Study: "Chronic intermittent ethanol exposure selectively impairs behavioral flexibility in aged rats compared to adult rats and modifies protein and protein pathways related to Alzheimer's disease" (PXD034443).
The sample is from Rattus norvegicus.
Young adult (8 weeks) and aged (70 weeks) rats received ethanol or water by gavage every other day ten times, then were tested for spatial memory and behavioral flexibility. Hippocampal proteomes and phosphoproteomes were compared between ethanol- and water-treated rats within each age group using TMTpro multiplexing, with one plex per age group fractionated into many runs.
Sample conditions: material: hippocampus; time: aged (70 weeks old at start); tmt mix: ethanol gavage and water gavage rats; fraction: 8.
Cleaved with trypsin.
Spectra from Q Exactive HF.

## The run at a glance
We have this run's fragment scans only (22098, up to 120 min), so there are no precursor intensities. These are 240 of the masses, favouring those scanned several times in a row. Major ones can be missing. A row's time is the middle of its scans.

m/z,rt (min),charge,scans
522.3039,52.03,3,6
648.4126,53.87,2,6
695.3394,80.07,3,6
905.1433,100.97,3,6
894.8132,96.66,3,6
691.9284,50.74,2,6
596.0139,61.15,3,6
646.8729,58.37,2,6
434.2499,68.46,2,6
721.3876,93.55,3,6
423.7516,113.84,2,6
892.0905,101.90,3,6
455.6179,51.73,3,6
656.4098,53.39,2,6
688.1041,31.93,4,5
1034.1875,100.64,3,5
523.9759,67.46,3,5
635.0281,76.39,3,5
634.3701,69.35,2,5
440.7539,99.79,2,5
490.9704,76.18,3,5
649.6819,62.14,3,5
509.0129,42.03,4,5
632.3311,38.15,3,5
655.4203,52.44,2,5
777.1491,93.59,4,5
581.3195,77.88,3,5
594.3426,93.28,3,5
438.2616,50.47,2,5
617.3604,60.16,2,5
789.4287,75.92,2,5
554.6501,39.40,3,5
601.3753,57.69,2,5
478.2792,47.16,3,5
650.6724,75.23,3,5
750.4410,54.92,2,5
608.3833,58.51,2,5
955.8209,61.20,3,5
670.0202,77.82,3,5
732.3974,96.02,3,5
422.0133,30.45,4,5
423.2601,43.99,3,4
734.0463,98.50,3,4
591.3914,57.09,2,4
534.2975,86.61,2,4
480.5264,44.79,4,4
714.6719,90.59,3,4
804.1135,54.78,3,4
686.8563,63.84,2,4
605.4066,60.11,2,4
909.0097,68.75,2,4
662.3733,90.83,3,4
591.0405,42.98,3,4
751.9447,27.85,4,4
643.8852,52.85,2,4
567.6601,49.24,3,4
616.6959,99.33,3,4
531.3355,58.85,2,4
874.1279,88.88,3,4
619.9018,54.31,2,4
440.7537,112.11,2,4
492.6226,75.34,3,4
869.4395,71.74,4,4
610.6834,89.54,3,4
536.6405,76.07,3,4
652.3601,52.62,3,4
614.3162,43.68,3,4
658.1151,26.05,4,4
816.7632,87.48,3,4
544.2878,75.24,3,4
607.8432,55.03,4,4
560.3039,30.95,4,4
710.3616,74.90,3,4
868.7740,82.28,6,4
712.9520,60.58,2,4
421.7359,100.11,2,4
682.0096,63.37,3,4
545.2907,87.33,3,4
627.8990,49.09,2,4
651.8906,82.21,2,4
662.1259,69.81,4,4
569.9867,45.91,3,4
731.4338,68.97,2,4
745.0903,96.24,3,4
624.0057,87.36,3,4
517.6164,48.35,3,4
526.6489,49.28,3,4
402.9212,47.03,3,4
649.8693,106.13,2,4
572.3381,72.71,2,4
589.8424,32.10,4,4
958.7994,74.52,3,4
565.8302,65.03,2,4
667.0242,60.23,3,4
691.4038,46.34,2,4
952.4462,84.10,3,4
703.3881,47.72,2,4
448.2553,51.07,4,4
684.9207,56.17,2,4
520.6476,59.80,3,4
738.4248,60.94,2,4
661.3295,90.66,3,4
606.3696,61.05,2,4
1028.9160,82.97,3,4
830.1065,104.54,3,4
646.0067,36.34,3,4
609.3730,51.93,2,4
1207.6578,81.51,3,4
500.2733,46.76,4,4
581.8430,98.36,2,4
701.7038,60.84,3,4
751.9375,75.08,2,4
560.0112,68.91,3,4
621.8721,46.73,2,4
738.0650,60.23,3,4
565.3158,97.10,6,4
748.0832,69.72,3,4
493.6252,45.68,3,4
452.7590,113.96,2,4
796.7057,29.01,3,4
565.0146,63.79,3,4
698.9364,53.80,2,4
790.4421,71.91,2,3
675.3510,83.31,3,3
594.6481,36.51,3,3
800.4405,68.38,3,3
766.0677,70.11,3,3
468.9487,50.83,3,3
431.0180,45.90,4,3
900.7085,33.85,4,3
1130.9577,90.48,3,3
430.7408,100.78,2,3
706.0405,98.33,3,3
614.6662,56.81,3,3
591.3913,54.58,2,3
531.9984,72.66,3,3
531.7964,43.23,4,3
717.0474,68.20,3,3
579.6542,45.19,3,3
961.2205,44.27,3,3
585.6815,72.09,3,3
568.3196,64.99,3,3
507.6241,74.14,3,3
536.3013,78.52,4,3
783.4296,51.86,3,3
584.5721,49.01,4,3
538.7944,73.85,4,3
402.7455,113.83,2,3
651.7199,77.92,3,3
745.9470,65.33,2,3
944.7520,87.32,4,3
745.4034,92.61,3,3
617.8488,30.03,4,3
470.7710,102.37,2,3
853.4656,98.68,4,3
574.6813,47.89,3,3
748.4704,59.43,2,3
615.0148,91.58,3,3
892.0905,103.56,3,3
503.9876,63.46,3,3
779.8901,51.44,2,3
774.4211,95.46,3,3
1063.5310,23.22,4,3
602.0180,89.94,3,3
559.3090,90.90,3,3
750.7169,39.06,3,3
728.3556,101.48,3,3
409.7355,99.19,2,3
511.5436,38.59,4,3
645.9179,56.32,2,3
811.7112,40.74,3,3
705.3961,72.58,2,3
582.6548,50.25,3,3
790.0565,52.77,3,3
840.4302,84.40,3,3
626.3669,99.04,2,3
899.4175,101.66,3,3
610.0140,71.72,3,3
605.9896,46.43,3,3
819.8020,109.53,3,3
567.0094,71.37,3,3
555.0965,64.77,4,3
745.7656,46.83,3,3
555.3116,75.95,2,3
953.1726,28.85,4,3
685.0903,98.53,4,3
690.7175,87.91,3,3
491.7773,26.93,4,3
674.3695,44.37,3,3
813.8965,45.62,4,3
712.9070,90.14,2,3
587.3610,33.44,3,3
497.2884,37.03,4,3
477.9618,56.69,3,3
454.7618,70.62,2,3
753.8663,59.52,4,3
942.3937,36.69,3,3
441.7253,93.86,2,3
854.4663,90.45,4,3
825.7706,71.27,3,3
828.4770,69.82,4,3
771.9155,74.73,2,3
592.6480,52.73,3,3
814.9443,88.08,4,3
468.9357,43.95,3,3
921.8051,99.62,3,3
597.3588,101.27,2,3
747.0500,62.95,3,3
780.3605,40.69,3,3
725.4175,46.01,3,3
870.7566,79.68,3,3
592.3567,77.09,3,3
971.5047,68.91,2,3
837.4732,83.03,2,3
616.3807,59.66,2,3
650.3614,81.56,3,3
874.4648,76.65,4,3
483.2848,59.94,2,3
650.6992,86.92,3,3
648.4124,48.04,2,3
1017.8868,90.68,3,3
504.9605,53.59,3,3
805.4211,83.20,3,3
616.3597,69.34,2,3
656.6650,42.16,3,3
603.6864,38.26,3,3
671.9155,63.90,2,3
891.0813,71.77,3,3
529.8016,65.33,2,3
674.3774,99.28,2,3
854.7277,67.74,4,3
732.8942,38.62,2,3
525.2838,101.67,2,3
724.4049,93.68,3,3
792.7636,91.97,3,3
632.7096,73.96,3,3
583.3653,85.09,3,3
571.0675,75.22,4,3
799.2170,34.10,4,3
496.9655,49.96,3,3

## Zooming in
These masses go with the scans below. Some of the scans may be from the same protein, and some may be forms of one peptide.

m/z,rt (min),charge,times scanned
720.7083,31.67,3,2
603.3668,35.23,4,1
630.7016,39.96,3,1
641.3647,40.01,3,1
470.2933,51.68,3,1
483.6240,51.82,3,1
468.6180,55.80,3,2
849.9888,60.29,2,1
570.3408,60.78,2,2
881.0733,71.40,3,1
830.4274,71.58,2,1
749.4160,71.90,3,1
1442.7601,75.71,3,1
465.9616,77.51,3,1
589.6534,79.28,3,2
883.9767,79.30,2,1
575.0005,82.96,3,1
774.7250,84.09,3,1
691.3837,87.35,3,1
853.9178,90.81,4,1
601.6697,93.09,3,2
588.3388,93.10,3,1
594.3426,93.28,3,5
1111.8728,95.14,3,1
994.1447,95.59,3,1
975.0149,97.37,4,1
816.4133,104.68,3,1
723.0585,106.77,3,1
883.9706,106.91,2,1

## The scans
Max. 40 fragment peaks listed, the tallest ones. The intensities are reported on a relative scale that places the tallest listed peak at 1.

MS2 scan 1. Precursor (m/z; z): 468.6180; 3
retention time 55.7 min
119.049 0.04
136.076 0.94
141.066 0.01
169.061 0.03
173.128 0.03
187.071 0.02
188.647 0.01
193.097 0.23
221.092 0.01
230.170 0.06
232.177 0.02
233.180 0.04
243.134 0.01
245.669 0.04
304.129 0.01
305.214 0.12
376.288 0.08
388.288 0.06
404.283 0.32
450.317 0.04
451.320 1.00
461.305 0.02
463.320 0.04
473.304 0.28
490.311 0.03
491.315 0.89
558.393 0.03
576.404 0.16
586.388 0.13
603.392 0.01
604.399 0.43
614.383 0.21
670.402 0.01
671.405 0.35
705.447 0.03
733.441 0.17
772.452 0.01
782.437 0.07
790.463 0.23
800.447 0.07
Best candidate: (+304.21)-VSIEGYK(+304.21)
Match confidence: 99%
Not ruled out: none
Fragment ions: 136.076 = imm. Y; 169.061 = int. EG-H2O; 187.071 = int. EG; 193.097 = int. GY-CO; 221.092 = int. GY; 243.134 = int. IE; 305.214 = tag ion; 376.288 = a1; 404.283 = b1; 451.320 = y1; 463.320 = a2; 473.304 = b2-H2O; 491.315 = b2; 576.404 = a3; 586.388 = b3-H2O; 604.399 = b3; 614.383 = y2; 671.405 = y3; 705.447 = a4; 733.441 = b4; 772.452 = b5-H2O; 782.437 = y4-H2O; 790.463 = b5; 800.447 = y4

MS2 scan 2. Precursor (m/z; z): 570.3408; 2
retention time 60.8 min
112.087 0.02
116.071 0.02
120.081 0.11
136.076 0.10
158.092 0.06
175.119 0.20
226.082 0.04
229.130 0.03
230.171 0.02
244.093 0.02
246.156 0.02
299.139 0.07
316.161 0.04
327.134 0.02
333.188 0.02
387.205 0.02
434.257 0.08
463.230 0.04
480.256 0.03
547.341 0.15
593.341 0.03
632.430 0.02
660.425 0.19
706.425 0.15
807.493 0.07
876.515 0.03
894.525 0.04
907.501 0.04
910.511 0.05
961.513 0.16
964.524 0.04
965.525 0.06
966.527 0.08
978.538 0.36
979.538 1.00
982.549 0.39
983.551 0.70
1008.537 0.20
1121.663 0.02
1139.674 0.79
Best candidate: (+304.21)-ELIFSAR
Match confidence: 99%
Not ruled out: none
Fragment ions: 112.087 = imm. R-NH3; 120.081 = imm. F; 158.092 = y1-NH3; 175.119 = y1; 229.130 = y2-NH3; 246.156 = y2; 316.161 = y3-NH3; 333.188 = y3; 434.257 = b1; 463.230 = y4-NH3; 480.256 = y4; 547.341 = b2; 593.341 = y5; 632.430 = a3; 660.425 = b3; 706.425 = y6; 807.493 = b4; 876.515 = b5-H2O; 894.525 = b5; 1139.674 = prec

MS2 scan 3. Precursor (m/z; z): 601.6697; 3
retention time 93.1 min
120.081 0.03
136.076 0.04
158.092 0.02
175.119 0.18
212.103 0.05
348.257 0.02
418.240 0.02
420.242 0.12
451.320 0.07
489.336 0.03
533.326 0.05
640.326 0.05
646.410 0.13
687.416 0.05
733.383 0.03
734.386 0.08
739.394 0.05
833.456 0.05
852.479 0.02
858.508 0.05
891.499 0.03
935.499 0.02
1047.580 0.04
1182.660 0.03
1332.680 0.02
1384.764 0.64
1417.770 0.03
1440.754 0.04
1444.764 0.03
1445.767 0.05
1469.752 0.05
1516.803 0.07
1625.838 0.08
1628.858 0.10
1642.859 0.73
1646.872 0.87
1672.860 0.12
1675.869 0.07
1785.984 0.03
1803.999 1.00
Best candidate: (+304.21)-DYGVLLESAGIALR with a sodium ion in place of a proton (+21.982 Da) (unlocalised)
Match confidence: 40%
Not ruled out: none
Fragment ions: 136.076 = imm. Y; 158.092 = y1-NH3; 175.119 = y1; 420.242 = b1; 640.326 = b3; 687.416 = y7; 739.394 = b4; 852.479 = b5; 1047.580 = y10-NH3; 1444.764 = b11; 1445.767 = b11+i

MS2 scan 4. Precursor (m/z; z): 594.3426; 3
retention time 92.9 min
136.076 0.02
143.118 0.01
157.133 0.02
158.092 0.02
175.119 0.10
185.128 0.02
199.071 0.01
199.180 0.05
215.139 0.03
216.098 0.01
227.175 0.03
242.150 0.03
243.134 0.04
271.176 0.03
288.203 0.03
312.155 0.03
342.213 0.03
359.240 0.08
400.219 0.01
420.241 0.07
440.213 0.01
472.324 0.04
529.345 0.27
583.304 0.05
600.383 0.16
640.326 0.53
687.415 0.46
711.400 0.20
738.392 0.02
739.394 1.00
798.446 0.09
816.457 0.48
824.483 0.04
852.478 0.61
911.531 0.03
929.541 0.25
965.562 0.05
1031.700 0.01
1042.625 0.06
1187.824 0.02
Best candidate: (+304.21)-DYGVLLESAGIALR
Match confidence: 99%
Not ruled out: none
Fragment ions: 136.076 = imm. Y; 157.133 = int. IA-CO; 158.092 = y1-NH3; 175.119 = y1; 185.128 = int. IA; 199.180 = int. LL-CO; 215.139 = int. LE-CO; 216.098 = int. SAG; 227.175 = int. LL; 242.150 = int. AGI; 243.134 = int. LE; 271.176 = y2-NH3; 288.203 = y2; 342.213 = y3-NH3; 359.240 = y3; 400.219 = y8-NH3(2+); 420.241 = b1; 472.324 = y4; 529.345 = y5; 583.304 = b2; 600.383 = y6; 640.326 = b3; 687.415 = y7; 711.400 = a4; 739.394 = b4; 798.446 = y8-H2O; 816.457 = y8; 824.483 = a5; 852.478 = b5; 911.531 = y9-H2O; 929.541 = y9; 965.562 = b6; 1042.625 = y10

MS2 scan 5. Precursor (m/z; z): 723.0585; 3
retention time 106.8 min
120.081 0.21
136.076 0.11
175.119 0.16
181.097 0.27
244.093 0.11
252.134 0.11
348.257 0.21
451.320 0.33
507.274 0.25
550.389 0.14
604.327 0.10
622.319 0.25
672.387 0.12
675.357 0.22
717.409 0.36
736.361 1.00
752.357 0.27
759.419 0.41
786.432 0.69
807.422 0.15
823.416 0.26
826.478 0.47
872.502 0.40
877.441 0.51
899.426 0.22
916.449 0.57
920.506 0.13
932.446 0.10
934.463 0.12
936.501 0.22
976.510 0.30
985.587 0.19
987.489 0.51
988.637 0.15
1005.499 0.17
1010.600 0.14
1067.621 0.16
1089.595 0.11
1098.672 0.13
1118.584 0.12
Best candidate: (+304.21)-DMANPTALLLSAVM(+15.99)MLR
Match confidence: 50%
Not ruled out: (+304.21)-DMANPTALLLSAVMM(+15.99)LR - 45%
Fragment ions (best match): 175.119 = y1; 622.319 = b3; 672.387 = y6-CH4SO; 736.361 = b4; 759.419 = y7-CH4SO; 823.416 = y7; 872.502 = y8-CH4SO; 916.449 = b6-H2O; 934.463 = b6; 936.501 = y8; 985.587 = y9-CH4SO; 987.489 = b7-H2O; 1005.499 = b7; 1098.672 = y10-CH4SO; 1118.584 = b8
Probable second peptide in the scan: (+304.21)-FLFGGLAGMGATVFVQPLDLVK(+304.21) (4+), giving 451.320 = y1; 550.389 = y2; 826.478 = b5; 988.637 = y6; 1010.600 = b7; 1067.621 = b8

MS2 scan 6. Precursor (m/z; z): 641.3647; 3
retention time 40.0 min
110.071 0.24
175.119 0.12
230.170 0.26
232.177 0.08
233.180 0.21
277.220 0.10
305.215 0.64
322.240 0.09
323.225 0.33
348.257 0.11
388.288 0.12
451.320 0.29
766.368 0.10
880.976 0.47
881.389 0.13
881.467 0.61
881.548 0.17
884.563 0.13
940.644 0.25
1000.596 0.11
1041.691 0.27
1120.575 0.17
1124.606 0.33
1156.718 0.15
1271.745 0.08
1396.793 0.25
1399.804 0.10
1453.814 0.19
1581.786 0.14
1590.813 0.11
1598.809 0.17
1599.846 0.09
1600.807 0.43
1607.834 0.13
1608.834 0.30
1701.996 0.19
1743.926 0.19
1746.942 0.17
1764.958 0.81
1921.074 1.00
Best candidate: (+304.21)-W(+31.99)QDDTGK(+304.21)K(+304.21)
Match confidence: 40%
Not ruled out: none
Fragment ions: 305.215 = tag ion; 451.320 = y1; 766.368 = b3; 881.389 = b4; 940.644 = y3; 1041.691 = y4; 1156.718 = y5; 1271.745 = y6; 1399.804 = y7

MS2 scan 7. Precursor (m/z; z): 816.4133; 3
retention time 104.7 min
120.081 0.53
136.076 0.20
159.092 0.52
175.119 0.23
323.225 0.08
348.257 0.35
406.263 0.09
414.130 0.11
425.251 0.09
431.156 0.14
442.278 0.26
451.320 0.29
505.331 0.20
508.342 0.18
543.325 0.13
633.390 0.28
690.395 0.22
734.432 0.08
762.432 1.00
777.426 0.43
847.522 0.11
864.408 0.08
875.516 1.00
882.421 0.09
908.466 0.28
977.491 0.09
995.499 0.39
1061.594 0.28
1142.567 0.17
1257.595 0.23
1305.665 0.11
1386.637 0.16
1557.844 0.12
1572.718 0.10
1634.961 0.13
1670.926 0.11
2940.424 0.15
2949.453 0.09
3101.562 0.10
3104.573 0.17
Best candidate: (+304.21)-TVQEIWEDFSMSFTPAVR
Match confidence: 99%
Not ruled out: none
Fragment ions: 120.081 = imm. F; 159.092 = imm. W; 175.119 = y1; 406.263 = b1; 425.251 = y4-NH3; 431.156 = int. WED; 442.278 = y4; 505.331 = b2; 543.325 = y5; 633.390 = b3; 690.395 = y6; 734.432 = a4; 762.432 = b4; 777.426 = y7; 847.522 = a5; 875.516 = b5; 908.466 = y8; 977.491 = y9-H2O; 995.499 = y9; 1061.594 = b6; 1142.567 = y10; 1257.595 = y11; 1305.665 = b8; 1386.637 = y12; 1572.718 = y13

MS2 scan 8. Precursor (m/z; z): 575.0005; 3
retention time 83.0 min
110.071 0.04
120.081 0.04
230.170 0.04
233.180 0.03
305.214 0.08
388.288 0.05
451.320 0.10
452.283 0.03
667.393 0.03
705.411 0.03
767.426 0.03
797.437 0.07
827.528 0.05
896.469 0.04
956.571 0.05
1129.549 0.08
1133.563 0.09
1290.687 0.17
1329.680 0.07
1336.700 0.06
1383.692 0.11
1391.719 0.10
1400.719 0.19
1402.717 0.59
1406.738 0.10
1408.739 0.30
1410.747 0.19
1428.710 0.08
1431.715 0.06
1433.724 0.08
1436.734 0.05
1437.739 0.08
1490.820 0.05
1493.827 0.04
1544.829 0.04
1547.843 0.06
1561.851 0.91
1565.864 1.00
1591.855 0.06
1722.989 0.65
Best candidate: unknown

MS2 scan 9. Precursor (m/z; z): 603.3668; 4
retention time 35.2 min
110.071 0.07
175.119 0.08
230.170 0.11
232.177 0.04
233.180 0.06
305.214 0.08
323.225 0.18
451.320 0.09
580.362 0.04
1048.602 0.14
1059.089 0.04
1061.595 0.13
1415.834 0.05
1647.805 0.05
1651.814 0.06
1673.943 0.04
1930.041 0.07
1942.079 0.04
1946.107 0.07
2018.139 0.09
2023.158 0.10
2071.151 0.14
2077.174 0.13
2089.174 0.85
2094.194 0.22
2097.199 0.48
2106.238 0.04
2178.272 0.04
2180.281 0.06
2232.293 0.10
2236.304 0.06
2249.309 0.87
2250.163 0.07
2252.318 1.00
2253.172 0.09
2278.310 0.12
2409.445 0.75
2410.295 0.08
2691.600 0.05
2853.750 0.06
Best candidate: (+304.21)-K(+304.21)QEEFK(+304.21)QEK(+304.21)
Match confidence: 90%
Not ruled out: none
Fragment ions: 305.214 = tag ion; 451.320 = y1; 580.362 = y2; 1673.943 = y8

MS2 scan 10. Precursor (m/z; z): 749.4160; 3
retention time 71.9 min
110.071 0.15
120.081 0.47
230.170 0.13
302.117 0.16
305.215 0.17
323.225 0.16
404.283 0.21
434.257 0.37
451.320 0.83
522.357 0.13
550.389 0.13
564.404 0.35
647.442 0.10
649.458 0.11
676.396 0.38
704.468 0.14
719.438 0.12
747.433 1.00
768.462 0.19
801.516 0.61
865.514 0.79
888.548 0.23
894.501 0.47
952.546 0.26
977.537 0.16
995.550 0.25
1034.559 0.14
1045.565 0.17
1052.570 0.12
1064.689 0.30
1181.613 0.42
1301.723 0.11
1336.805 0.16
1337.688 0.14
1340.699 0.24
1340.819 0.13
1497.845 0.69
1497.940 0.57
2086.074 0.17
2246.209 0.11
Best candidate: (+304.21)-VTNGAFTGEISPGM(+15.99)IK(+304.21)
Match confidence: 99%
Not ruled out: none
Fragment ions: 120.081 = imm. F; 302.117 = int. PGM(+15.99); 305.215 = tag ion; 404.283 = b1; 451.320 = y1; 564.404 = y2; 647.442 = y3-CH4SO; 676.396 = b4; 704.468 = y4-CH4SO; 719.438 = a5; 747.433 = b5; 768.462 = y4; 801.516 = y5-CH4SO; 865.514 = y5; 888.548 = y6-CH4SO; 894.501 = b6; 952.546 = y6; 977.537 = b7-H2O; 995.550 = b7; 1034.559 = b8-H2O; 1052.570 = b8; 1181.613 = b9

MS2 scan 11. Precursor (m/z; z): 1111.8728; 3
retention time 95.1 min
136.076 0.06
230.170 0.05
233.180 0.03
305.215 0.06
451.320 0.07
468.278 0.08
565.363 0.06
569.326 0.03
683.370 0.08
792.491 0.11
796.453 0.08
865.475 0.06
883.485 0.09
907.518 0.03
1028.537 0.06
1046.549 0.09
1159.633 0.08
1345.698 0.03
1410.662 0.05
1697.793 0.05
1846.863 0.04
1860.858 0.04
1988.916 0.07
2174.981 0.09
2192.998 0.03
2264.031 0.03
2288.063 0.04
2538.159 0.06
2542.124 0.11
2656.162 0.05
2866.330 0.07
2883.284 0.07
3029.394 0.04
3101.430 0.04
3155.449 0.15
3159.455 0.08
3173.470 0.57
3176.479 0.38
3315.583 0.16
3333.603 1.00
Best candidate: unknown

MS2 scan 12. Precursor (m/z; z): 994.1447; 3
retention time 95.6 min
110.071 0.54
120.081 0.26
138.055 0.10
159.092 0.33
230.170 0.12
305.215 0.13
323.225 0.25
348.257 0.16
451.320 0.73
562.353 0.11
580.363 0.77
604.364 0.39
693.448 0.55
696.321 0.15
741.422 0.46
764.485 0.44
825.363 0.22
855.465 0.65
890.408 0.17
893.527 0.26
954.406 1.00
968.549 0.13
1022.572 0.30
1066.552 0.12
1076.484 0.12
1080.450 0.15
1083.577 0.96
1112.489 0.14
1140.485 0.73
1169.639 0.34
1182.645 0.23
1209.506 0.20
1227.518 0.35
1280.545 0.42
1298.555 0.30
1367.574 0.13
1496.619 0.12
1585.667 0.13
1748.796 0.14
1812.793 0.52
Best candidate: (+304.21)-DEM(+15.99)EEWSAS(-18.01)EAMLFEEALEK(+304.21)
Match confidence: 60%
Not ruled out: (+304.21)-DEM(+15.99)EEWSASE(-18.01)AMLFEEALEK(+304.21) - 20%
Fragment ions (best match): 120.081 = imm. F; 159.092 = imm. W; 305.215 = tag ion; 451.320 = y1; 562.353 = y2-H2O; 580.363 = y2; 693.448 = y3; 696.321 = b3; 764.485 = y4; 825.363 = b4; 890.408 = b5-CH4SO; 893.527 = y5; 954.406 = b5; 1022.572 = y6; 1076.484 = b6-CH4SO; 1112.489 = a6; 1140.485 = b6; 1169.639 = y7; 1209.506 = b7-H2O; 1227.518 = b7; 1280.545 = b8-H2O; 1298.555 = b8; 1367.574 = b9; 1496.619 = b10

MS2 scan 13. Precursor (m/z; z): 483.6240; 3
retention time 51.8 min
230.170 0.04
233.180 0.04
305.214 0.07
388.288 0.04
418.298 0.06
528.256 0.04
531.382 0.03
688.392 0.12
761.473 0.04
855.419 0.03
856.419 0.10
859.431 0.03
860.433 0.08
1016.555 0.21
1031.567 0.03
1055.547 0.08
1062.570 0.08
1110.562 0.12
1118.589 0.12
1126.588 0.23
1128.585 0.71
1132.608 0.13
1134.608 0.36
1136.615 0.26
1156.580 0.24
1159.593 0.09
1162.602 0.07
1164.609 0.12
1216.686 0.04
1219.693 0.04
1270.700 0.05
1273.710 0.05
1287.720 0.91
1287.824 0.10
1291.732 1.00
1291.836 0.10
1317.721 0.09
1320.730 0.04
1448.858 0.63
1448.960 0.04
Best candidate: no peptide assigned

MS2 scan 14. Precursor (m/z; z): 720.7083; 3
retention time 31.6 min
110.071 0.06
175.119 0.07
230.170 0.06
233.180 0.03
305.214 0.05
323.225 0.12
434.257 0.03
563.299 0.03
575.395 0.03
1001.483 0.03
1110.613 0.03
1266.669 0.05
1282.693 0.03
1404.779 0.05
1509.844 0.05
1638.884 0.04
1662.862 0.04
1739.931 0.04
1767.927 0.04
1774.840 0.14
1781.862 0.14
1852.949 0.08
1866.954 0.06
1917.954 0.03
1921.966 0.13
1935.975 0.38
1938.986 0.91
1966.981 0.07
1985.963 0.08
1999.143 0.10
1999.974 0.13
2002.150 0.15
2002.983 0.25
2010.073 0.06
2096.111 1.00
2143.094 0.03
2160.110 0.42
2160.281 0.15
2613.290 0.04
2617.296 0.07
Best candidate: (+304.21)-EEEGQSLK(+304.21)EEM(+15.99)AR
Match confidence: 80%
Not ruled out: none
Fragment ions: 175.119 = y1; 305.214 = tag ion; 434.257 = b1; 563.299 = b2; 1266.669 = y8-NH3; 1404.779 = y10-CH4SO; 1509.844 = b8; 1638.884 = b9; 1662.862 = y12-CH4SO; 1739.931 = a10; 1767.927 = b10; 2160.110 = prec

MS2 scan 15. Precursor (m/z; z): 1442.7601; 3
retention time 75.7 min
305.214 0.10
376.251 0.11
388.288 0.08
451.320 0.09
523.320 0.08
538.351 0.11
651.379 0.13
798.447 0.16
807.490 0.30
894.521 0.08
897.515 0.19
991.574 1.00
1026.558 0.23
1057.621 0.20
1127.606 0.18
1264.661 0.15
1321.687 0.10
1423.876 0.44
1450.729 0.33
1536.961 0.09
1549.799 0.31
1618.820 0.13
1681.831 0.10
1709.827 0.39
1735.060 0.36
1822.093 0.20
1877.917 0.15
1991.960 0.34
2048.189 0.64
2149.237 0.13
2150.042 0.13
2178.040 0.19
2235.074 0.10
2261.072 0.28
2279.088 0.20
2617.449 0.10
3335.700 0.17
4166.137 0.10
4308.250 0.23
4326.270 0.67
Best candidate: (+304.21)-AFQFVETHGEVC(+57.02)PANWTPESPTIK(+304.21)PSPTASK(+304.21)
Match confidence: 99%
Not ruled out: none
Fragment ions: 305.214 = tag ion; 376.251 = b1; 451.320 = y1; 523.320 = b2; 538.351 = y2; 651.379 = b3; 798.447 = b4; 807.490 = y5; 894.521 = y6; 897.515 = b5; 991.574 = y7; 1026.558 = b6; 1127.606 = b7; 1264.661 = b8; 1321.687 = b9; 1423.876 = y8; 1450.729 = b10; 1536.961 = y9; 1549.799 = b11; 1681.831 = a12; 1709.827 = b12; 1735.060 = y11; 1822.093 = y12; 1877.917 = b14; 1991.960 = b15; 2048.189 = y14; 2149.237 = y15; 2150.042 = a16; 2178.040 = b16; 2261.072 = b17-H2O; 2279.088 = b17; 2617.449 = y19; 3335.700 = b24; 4326.270 = prec

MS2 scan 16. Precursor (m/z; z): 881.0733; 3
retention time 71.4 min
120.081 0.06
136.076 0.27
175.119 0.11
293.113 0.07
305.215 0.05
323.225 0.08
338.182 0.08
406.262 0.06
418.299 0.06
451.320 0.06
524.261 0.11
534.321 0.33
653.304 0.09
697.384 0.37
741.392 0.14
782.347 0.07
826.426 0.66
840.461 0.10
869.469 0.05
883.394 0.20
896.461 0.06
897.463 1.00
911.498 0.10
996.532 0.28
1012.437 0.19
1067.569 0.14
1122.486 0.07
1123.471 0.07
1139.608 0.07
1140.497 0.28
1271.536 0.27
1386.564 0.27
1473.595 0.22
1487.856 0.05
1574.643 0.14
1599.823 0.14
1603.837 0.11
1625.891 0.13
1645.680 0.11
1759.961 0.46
Best candidate: (+304.21)-TQYEAVATSN(+0.98)MQETEEWYR
Match confidence: 99%
Not ruled out: none
Fragment ions: 136.076 = imm. Y; 175.119 = y1; 293.113 = int. YE; 305.215 = tag ion; 338.182 = y2; 406.262 = b1; 524.261 = y3; 534.321 = b2; 653.304 = y4; 697.384 = b3; 782.347 = y5; 826.426 = b4; 869.469 = a5; 883.394 = y6; 897.463 = b5; 996.532 = b6; 1012.437 = y7; 1067.569 = b7; 1122.486 = y8-H2O; 1123.471 = y8-NH3; 1140.497 = y8; 1271.536 = y9; 1386.564 = y10; 1473.595 = y11; 1574.643 = y12; 1645.680 = y13

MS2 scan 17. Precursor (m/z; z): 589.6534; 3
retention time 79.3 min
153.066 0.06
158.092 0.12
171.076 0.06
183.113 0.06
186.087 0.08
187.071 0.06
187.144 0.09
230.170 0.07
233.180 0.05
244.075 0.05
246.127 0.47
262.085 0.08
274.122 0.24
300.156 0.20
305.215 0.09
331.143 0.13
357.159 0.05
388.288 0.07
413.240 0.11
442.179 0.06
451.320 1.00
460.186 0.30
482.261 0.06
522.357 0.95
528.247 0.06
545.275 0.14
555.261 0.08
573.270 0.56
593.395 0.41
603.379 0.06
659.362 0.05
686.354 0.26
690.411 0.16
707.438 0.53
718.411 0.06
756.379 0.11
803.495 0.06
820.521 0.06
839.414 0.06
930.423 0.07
Best candidate: C(+57.02)LGELIC(+57.02)TLNAAK(+304.21)
Match confidence: 99%
Not ruled out: none
Fragment ions: 158.092 = int. NA-CO; 186.087 = int. NA; 187.071 = int. GE; 244.075 = int. C(+57.02)T-H2O; 246.127 = a2; 262.085 = int. C(+57.02)T; 274.122 = b2; 300.156 = int. LGE; 305.215 = tag ion; 331.143 = b3; 413.240 = int. LGEL; 442.179 = b4-H2O; 451.320 = y1; 460.186 = b4; 522.357 = y2; 545.275 = a5; 555.261 = b5-H2O; 573.270 = b5; 593.395 = y3; 686.354 = b6; 690.411 = y4-NH3; 707.438 = y4; 803.495 = y5-NH3; 820.521 = y5

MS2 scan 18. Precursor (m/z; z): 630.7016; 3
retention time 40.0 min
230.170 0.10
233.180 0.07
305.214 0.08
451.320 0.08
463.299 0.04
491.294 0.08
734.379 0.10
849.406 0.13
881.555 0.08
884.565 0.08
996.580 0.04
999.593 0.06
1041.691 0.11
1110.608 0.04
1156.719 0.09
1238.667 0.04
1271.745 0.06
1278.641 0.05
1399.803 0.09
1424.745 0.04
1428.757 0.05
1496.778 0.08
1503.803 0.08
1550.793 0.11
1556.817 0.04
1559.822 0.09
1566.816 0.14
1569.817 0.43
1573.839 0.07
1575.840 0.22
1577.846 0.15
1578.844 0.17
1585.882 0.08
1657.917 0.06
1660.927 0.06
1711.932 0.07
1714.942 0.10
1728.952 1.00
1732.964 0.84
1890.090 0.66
Best candidate: (+304.21)-WQDDTGK(+304.21)K(+304.21)
Match confidence: 90%
Not ruled out: none
Fragment ions: 305.214 = tag ion; 451.320 = y1; 463.299 = a1; 491.294 = b1; 734.379 = b3; 849.406 = b4; 1041.691 = y4; 1156.719 = y5; 1271.745 = y6; 1399.803 = y7; 1890.090 = prec

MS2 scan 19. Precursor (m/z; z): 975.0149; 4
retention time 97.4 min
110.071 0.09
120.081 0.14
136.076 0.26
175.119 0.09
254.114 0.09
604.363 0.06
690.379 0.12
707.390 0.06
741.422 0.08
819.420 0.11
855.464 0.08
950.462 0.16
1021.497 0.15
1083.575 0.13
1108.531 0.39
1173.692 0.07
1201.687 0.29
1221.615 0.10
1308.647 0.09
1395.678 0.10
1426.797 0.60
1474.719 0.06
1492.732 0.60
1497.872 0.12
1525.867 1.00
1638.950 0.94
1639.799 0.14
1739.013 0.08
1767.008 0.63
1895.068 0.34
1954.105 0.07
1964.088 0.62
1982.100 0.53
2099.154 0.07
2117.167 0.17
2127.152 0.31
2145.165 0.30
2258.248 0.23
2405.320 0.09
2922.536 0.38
Best candidate: no reliable match

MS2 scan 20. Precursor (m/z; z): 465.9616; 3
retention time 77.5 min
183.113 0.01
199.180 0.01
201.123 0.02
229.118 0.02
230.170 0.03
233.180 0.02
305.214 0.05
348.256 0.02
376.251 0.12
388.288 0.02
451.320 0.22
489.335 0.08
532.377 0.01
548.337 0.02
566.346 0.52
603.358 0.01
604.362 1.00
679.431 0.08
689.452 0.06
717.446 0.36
Best candidate: (+304.21)-ALDLLDK(+304.21)
Match confidence: 90%
Not ruled out: (+304.21)-ALDLIDK(+304.21) - 5%
Fragment ions (best match): 201.123 = int. LD-CO; 229.118 = int. LD; 305.214 = tag ion; 348.256 = a1; 376.251 = b1; 451.320 = y1; 489.335 = b2; 548.337 = y2-H2O; 566.346 = y2; 604.362 = b3; 679.431 = y3; 689.452 = a4; 717.446 = b4

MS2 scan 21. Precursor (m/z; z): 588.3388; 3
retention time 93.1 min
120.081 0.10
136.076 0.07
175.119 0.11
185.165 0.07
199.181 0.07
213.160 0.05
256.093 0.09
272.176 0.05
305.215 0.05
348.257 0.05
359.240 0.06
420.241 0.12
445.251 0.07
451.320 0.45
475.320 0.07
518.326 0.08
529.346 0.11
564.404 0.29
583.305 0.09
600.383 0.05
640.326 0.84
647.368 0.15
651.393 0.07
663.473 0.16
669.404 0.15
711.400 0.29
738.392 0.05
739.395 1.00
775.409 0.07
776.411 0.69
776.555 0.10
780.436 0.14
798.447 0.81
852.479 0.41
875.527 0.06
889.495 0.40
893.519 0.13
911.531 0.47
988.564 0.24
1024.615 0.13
Relative to scan 4, the neutral mass is about 18.01 Da lighter. Shared peaks include scan 4's b2, b3, b4, b5, y1, y3, y5 and y6. Shifted by that mass: scan 4's y7 to 669.404, y8 to 798.447, y9 to 911.531, y10 to 1024.615.
Best candidate: (+304.21)-DYGVLLES(-18.01)AGIALR
Match confidence: 90%
Not ruled out: none
Fragment ions: 136.076 = imm. Y; 175.119 = y1; 185.165 = int. VL-CO; 213.160 = int. VL; 305.215 = tag ion; 359.240 = y3; 420.241 = b1; 529.346 = y5; 583.305 = b2; 600.383 = y6; 640.326 = b3; 651.393 = y7-H2O; 669.404 = y7; 711.400 = a4; 739.395 = b4; 780.436 = y8-H2O; 798.447 = y8; 852.479 = b5; 893.519 = y9-H2O; 911.531 = y9; 1024.615 = y10

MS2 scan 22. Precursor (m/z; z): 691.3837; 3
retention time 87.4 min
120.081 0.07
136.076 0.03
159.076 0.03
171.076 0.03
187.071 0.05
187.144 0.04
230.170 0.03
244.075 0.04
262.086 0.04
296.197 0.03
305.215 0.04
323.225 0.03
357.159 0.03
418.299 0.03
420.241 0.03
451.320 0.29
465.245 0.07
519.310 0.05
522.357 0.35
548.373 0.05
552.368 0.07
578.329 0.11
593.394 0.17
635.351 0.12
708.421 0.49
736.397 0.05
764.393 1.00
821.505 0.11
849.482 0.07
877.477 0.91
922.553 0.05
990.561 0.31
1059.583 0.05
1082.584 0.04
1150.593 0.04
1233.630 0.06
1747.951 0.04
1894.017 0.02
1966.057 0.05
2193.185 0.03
Against scan 17, the neutral mass is about 305.19 Da heavier. Shared peaks include that scan's y1, y2 and y3.
Best candidate: (+304.21)-C(+57.02)LGELIC(+57.02)TLN(+0.98)AAK(+304.21)
Match confidence: 99%
Not ruled out: none
Fragment ions: 159.076 = int. GE-CO; 187.071 = int. GE; 244.075 = int. C(+57.02)T-H2O; 262.086 = int. C(+57.02)T; 305.215 = tag ion; 451.320 = y1; 465.245 = b1; 522.357 = y2; 578.329 = b2; 593.394 = y3; 635.351 = b3; 708.421 = y4; 736.397 = a4; 764.393 = b4; 821.505 = y5; 849.482 = a5; 877.477 = b5; 922.553 = y6; 990.561 = b6; 1082.584 = y7; 1150.593 = b7; 1233.630 = b8-H2O

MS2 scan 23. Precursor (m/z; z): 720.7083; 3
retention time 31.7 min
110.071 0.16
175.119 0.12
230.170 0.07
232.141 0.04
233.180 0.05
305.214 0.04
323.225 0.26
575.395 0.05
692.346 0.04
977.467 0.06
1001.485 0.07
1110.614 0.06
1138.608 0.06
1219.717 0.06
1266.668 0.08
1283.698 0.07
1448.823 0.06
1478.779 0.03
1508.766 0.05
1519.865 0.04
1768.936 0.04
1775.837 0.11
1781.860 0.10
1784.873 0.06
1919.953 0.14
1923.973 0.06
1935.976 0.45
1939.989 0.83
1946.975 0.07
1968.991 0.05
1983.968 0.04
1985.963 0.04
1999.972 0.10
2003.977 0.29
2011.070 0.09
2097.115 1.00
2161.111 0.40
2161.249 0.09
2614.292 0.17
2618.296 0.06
Best candidate: (+304.21)-EEEGQSLK(+304.21)EEM(+15.99)AR
Match confidence: 40%
Not ruled out: none
Fragment ions: 175.119 = y1; 305.214 = tag ion; 692.346 = b3; 1266.668 = y8-NH3; 1283.698 = y8; 1968.991 = b12-NH3; 1985.963 = b12

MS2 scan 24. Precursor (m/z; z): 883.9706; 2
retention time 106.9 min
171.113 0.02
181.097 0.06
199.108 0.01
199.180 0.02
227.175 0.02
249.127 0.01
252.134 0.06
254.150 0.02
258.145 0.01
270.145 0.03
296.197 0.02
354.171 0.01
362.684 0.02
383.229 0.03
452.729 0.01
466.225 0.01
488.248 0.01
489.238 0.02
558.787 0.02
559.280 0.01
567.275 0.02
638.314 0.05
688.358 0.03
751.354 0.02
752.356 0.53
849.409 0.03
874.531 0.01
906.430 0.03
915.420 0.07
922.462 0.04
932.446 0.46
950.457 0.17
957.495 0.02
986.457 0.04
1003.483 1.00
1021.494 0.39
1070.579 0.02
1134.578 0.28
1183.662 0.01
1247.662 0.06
Best candidate: (+304.21)-DM(+15.99)ANPTALLLSAVM
Match confidence: 99%
Not ruled out: none
Fragment ions: 171.113 = int. AV; 181.097 = int. PT-H2O; 199.108 = int. PT; 199.180 = int. LL-CO; 227.175 = int. LL; 249.127 = y2; 252.134 = int. PTA-H2O; 258.145 = int. SAV; 270.145 = int. PTA; 383.229 = int. PTAL; 567.275 = b2; 638.314 = b3; 688.358 = b4-CH4SO; 752.356 = b4; 849.409 = b5; 922.462 = a6; 932.446 = b6-H2O; 950.457 = b6; 957.495 = b7-CH4SO; 1003.483 = b7-H2O; 1021.494 = b7; 1070.579 = b8-CH4SO; 1134.578 = b8; 1183.662 = b9-CH4SO; 1247.662 = b9

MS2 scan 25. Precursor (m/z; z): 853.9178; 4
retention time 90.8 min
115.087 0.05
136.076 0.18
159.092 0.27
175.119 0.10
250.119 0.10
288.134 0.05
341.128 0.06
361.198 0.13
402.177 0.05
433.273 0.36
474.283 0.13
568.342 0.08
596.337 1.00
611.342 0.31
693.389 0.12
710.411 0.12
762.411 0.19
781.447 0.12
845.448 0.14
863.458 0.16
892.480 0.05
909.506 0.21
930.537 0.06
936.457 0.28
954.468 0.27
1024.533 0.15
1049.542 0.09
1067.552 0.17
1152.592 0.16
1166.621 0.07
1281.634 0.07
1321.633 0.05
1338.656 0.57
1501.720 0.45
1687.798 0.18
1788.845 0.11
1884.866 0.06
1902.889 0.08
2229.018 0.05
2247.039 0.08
Best candidate: (+304.21)-QYPC(+57.02)TLVGTWNTWYGEQDQAVHLWR
Match confidence: 99%
Not ruled out: none
Fragment ions: 136.076 = imm. Y; 159.092 = imm. W; 175.119 = y1; 288.134 = int. TW; 361.198 = y2; 402.177 = int. TWN; 433.273 = b1; 474.283 = y3; 568.342 = a2; 596.337 = b2; 611.342 = y4; 693.389 = b3; 710.411 = y5; 781.447 = y6; 892.480 = y7-NH3; 909.506 = y7; 936.457 = b5-H2O; 954.468 = b5; 1024.533 = y8; 1049.542 = b6-H2O; 1067.552 = b6; 1152.592 = y9; 1166.621 = b7; 1281.634 = y10; 1321.633 = y11-NH3; 1338.656 = y11; 1501.720 = y12; 1687.798 = y13; 1788.845 = y14; 1884.866 = y15-H2O; 1902.889 = y15; 2229.018 = y18-H2O; 2247.039 = y18

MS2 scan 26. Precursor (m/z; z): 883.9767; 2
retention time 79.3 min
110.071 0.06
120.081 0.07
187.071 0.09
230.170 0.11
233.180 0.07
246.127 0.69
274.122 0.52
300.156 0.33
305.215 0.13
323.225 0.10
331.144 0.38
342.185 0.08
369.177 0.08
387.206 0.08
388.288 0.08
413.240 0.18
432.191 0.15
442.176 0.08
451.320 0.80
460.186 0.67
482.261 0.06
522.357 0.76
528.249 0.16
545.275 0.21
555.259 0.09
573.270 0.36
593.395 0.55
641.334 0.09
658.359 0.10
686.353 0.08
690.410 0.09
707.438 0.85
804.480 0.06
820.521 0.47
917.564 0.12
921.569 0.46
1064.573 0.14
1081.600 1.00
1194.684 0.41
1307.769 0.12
Same neutral mass as scan 17, at another charge and at about the same time. Recurring here: that scan's b4, b5, b6, y1, y2, y3, y4 and y5.
Best candidate: C(+57.02)LGELIC(+57.02)TLNAAK(+304.21)
Match confidence: 99%
Not ruled out: none
Fragment ions: 187.071 = int. GE; 246.127 = a2; 274.122 = b2; 300.156 = int. LGE; 305.215 = tag ion; 331.144 = b3; 387.206 = int. LIC(+57.02); 413.240 = int. LGEL; 432.191 = a4; 442.176 = b4-H2O; 451.320 = y1; 460.186 = b4; 522.357 = y2; 545.275 = a5; 555.259 = b5-H2O; 573.270 = b5; 593.395 = y3; 658.359 = a6; 686.353 = b6; 690.410 = y4-NH3; 707.438 = y4; 820.521 = y5; 921.569 = y6; 1064.573 = y7-NH3; 1081.600 = y7; 1194.684 = y8; 1307.769 = y9

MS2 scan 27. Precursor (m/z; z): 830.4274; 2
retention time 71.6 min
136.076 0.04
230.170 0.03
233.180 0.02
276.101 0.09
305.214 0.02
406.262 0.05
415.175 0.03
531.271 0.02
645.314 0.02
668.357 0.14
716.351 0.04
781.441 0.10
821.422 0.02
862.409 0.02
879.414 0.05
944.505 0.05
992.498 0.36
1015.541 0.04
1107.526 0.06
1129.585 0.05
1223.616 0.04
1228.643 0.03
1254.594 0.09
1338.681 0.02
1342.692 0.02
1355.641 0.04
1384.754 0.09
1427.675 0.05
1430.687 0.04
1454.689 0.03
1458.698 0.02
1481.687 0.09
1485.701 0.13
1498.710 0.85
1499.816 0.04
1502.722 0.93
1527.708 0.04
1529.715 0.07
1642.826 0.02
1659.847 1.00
Best candidate: (+304.21)-TFDLYANVRPC(+57.02)
Match confidence: 99%
Not ruled out: none
Fragment ions: 136.076 = imm. Y; 276.101 = y2; 305.214 = tag ion; 406.262 = b1; 415.175 = y3-NH3; 531.271 = y4; 645.314 = y5; 668.357 = b3; 716.351 = y6; 781.441 = b4; 821.422 = prec-H2O(2+); 879.414 = y7; 944.505 = b5; 992.498 = y8; 1015.541 = b6; 1107.526 = y9; 1129.585 = b7; 1228.643 = b8; 1254.594 = y10; 1384.754 = b9; 1659.847 = prec

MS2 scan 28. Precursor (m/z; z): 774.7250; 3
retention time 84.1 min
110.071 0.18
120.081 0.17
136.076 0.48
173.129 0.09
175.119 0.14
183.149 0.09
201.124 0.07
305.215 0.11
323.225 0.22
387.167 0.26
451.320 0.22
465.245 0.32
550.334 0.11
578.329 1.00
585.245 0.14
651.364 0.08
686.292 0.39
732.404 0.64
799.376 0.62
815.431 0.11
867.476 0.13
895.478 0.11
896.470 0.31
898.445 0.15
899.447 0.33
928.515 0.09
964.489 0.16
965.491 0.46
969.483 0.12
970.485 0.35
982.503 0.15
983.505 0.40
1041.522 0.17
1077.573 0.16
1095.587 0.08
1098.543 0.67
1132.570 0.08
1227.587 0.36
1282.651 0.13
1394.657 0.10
Best candidate: (+304.21)-C(+57.02)LPGYSLEGAAVLTC(+57.02)YSR picked at isotope +1
Match confidence: 99%
Not ruled out: none
Fragment ions: 136.076 = imm. Y; 173.129 = int. SL-CO; 175.119 = y1; 201.124 = int. SL; 305.215 = tag ion; 465.245 = b1; 550.334 = a2; 578.329 = b2; 585.245 = y4; 686.292 = y5; 732.404 = b4; 799.376 = y6; 898.445 = y7; 899.447 = y7+i; 964.489 = b6-H2O; 965.491 = b6-H2O+i; 969.483 = y8; 970.485 = y8+i; 982.503 = b6; 983.505 = b6+i; 1077.573 = b7-H2O; 1095.587 = b7

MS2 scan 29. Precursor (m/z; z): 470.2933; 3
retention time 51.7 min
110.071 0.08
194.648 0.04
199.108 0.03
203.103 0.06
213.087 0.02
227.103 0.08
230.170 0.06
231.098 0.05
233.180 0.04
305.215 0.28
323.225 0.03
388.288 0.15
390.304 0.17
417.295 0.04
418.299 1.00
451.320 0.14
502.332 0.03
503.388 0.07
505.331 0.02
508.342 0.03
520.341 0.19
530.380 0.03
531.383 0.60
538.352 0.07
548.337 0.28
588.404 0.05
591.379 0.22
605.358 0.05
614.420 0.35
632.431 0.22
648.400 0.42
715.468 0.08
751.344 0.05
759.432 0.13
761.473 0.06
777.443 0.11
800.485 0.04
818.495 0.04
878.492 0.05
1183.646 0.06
Best candidate: none found

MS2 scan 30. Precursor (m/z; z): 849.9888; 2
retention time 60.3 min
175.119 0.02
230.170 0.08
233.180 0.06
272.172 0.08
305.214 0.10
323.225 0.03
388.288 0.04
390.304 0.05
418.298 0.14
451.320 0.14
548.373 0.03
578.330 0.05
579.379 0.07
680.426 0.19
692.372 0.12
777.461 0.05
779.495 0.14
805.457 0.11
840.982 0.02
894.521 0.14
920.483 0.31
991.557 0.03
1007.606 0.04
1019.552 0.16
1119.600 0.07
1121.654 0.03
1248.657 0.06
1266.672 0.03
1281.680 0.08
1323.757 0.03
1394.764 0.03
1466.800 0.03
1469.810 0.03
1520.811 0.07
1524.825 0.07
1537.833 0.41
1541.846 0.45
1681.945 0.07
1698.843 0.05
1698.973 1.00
Best candidate: (+304.21)-LC(+57.02)NIDVTQK(+304.21)
Match confidence: 99%
Not ruled out: none
Fragment ions: 305.214 = tag ion; 390.304 = a1; 418.298 = b1; 451.320 = y1; 578.330 = b2; 579.379 = y2; 680.426 = y3; 692.372 = b3; 777.461 = a4; 779.495 = y4; 805.457 = b4; 840.982 = prec-H2O(2+); 894.521 = y5; 920.483 = b5; 991.557 = a6; 1007.606 = y6; 1019.552 = b6; 1121.654 = y7; 1248.657 = b8; 1281.680 = y8; 1698.973 = prec

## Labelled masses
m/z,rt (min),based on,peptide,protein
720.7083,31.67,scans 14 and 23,(+304.21)-EEEGQSLK(+304.21)EEM(+15.99)AR (uncertain),"Gfap, if the peptide is right"
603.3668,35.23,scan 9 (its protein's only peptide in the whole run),(+304.21)-K(+304.21)QEEFK(+304.21)QEK(+304.21),Ccdc174 (rests on one peptide)
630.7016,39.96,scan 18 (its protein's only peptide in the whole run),(+304.21)-WQDDTGK(+304.21)K(+304.21),Rpl3 (rests on one peptide)
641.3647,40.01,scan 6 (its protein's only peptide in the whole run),(+304.21)-W(+31.99)QDDTGK(+304.21)K(+304.21) (only a guess),"Rpl3, if the peptide is right (rests on one peptide)"
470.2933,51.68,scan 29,unassigned,-
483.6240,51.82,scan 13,unassigned,-
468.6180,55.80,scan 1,(+304.21)-VSIEGYK(+304.21),Idh3a
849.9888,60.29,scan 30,(+304.21)-LC(+57.02)NIDVTQK(+304.21),Atp6v0a1
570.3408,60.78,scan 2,(+304.21)-ELIFSAR,Auh
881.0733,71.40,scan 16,(+304.21)-TQYEAVATSN(+0.98)MQETEEWYR,Gfap
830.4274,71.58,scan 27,(+304.21)-TFDLYANVRPC(+57.02),Idh3a
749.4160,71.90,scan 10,(+304.21)-VTNGAFTGEISPGM(+15.99)IK(+304.21),Tpi1
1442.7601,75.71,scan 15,(+304.21)-AFQFVETHGEVC(+57.02)PANWTPESPTIK(+304.21)PSPTASK(+304.21),Prdx3
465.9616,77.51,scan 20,(+304.21)-ALDLLDK(+304.21),Mapk1 (or a close relative)
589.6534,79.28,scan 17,C(+57.02)LGELIC(+57.02)TLNAAK(+304.21),Tpi1
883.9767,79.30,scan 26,C(+57.02)LGELIC(+57.02)TLNAAK(+304.21),Tpi1
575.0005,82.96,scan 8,unassigned,-
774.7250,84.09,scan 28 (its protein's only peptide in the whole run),(+304.21)-C(+57.02)LPGYSLEGAAVLTC(+57.02)YSR picked at isotope +1,Sez6l2 (rests on one peptide)
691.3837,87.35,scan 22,(+304.21)-C(+57.02)LGELIC(+57.02)TLN(+0.98)AAK(+304.21),Tpi1
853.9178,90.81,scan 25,(+304.21)-QYPC(+57.02)TLVGTWNTWYGEQDQAVHLWR,Nipsnap2
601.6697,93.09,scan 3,(+304.21)-DYGVLLESAGIALR + a sodium ion in place of a proton (+21.982 Da) (site open) (only a guess),"Prdx3, if the peptide is right"
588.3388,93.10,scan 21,(+304.21)-DYGVLLES(-18.01)AGIALR,Prdx3
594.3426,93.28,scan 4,(+304.21)-DYGVLLESAGIALR,Prdx3
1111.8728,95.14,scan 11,unassigned,-
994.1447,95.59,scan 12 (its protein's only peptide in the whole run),(+304.21)-DEM(+15.99)EEWSAS(-18.01)EAMLFEEALEK(+304.21) (uncertain),"Mta2, if the peptide is right (rests on one peptide)"
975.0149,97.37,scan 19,unassigned,-
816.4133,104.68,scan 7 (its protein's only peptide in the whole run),(+304.21)-TVQEIWEDFSMSFTPAVR,Nr1d1 (rests on one peptide)
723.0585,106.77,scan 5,(+304.21)-DMANPTALLLSAVM(+15.99)MLR (site uncertain),Idh3a
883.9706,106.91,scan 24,(+304.21)-DM(+15.99)ANPTALLLSAVM,Idh3a

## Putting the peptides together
- Scans 1, 5, 24 and 27: 4 peptides of Isocitrate dehydrogenase [NAD] subunit alpha, mitochondrial (Idh3a, Q99NA5). These scans cover residues 117-134 and 300-316 of its 366 residues.
- Scans 4, 15 and 21: 2 peptides of Thioredoxin-dependent peroxide reductase, mitochondrial (Prdx3, Q9Z0V6). These scans cover residues 172-185 and 219-249 of its 257 residues. Scan 3 may belong here too.
- Scans 10, 17, 22 and 26: 2 peptides of Triosephosphate isomerase (Tpi1, P48500). These scans cover residues 21-33 and 70-85 of its 249 residues.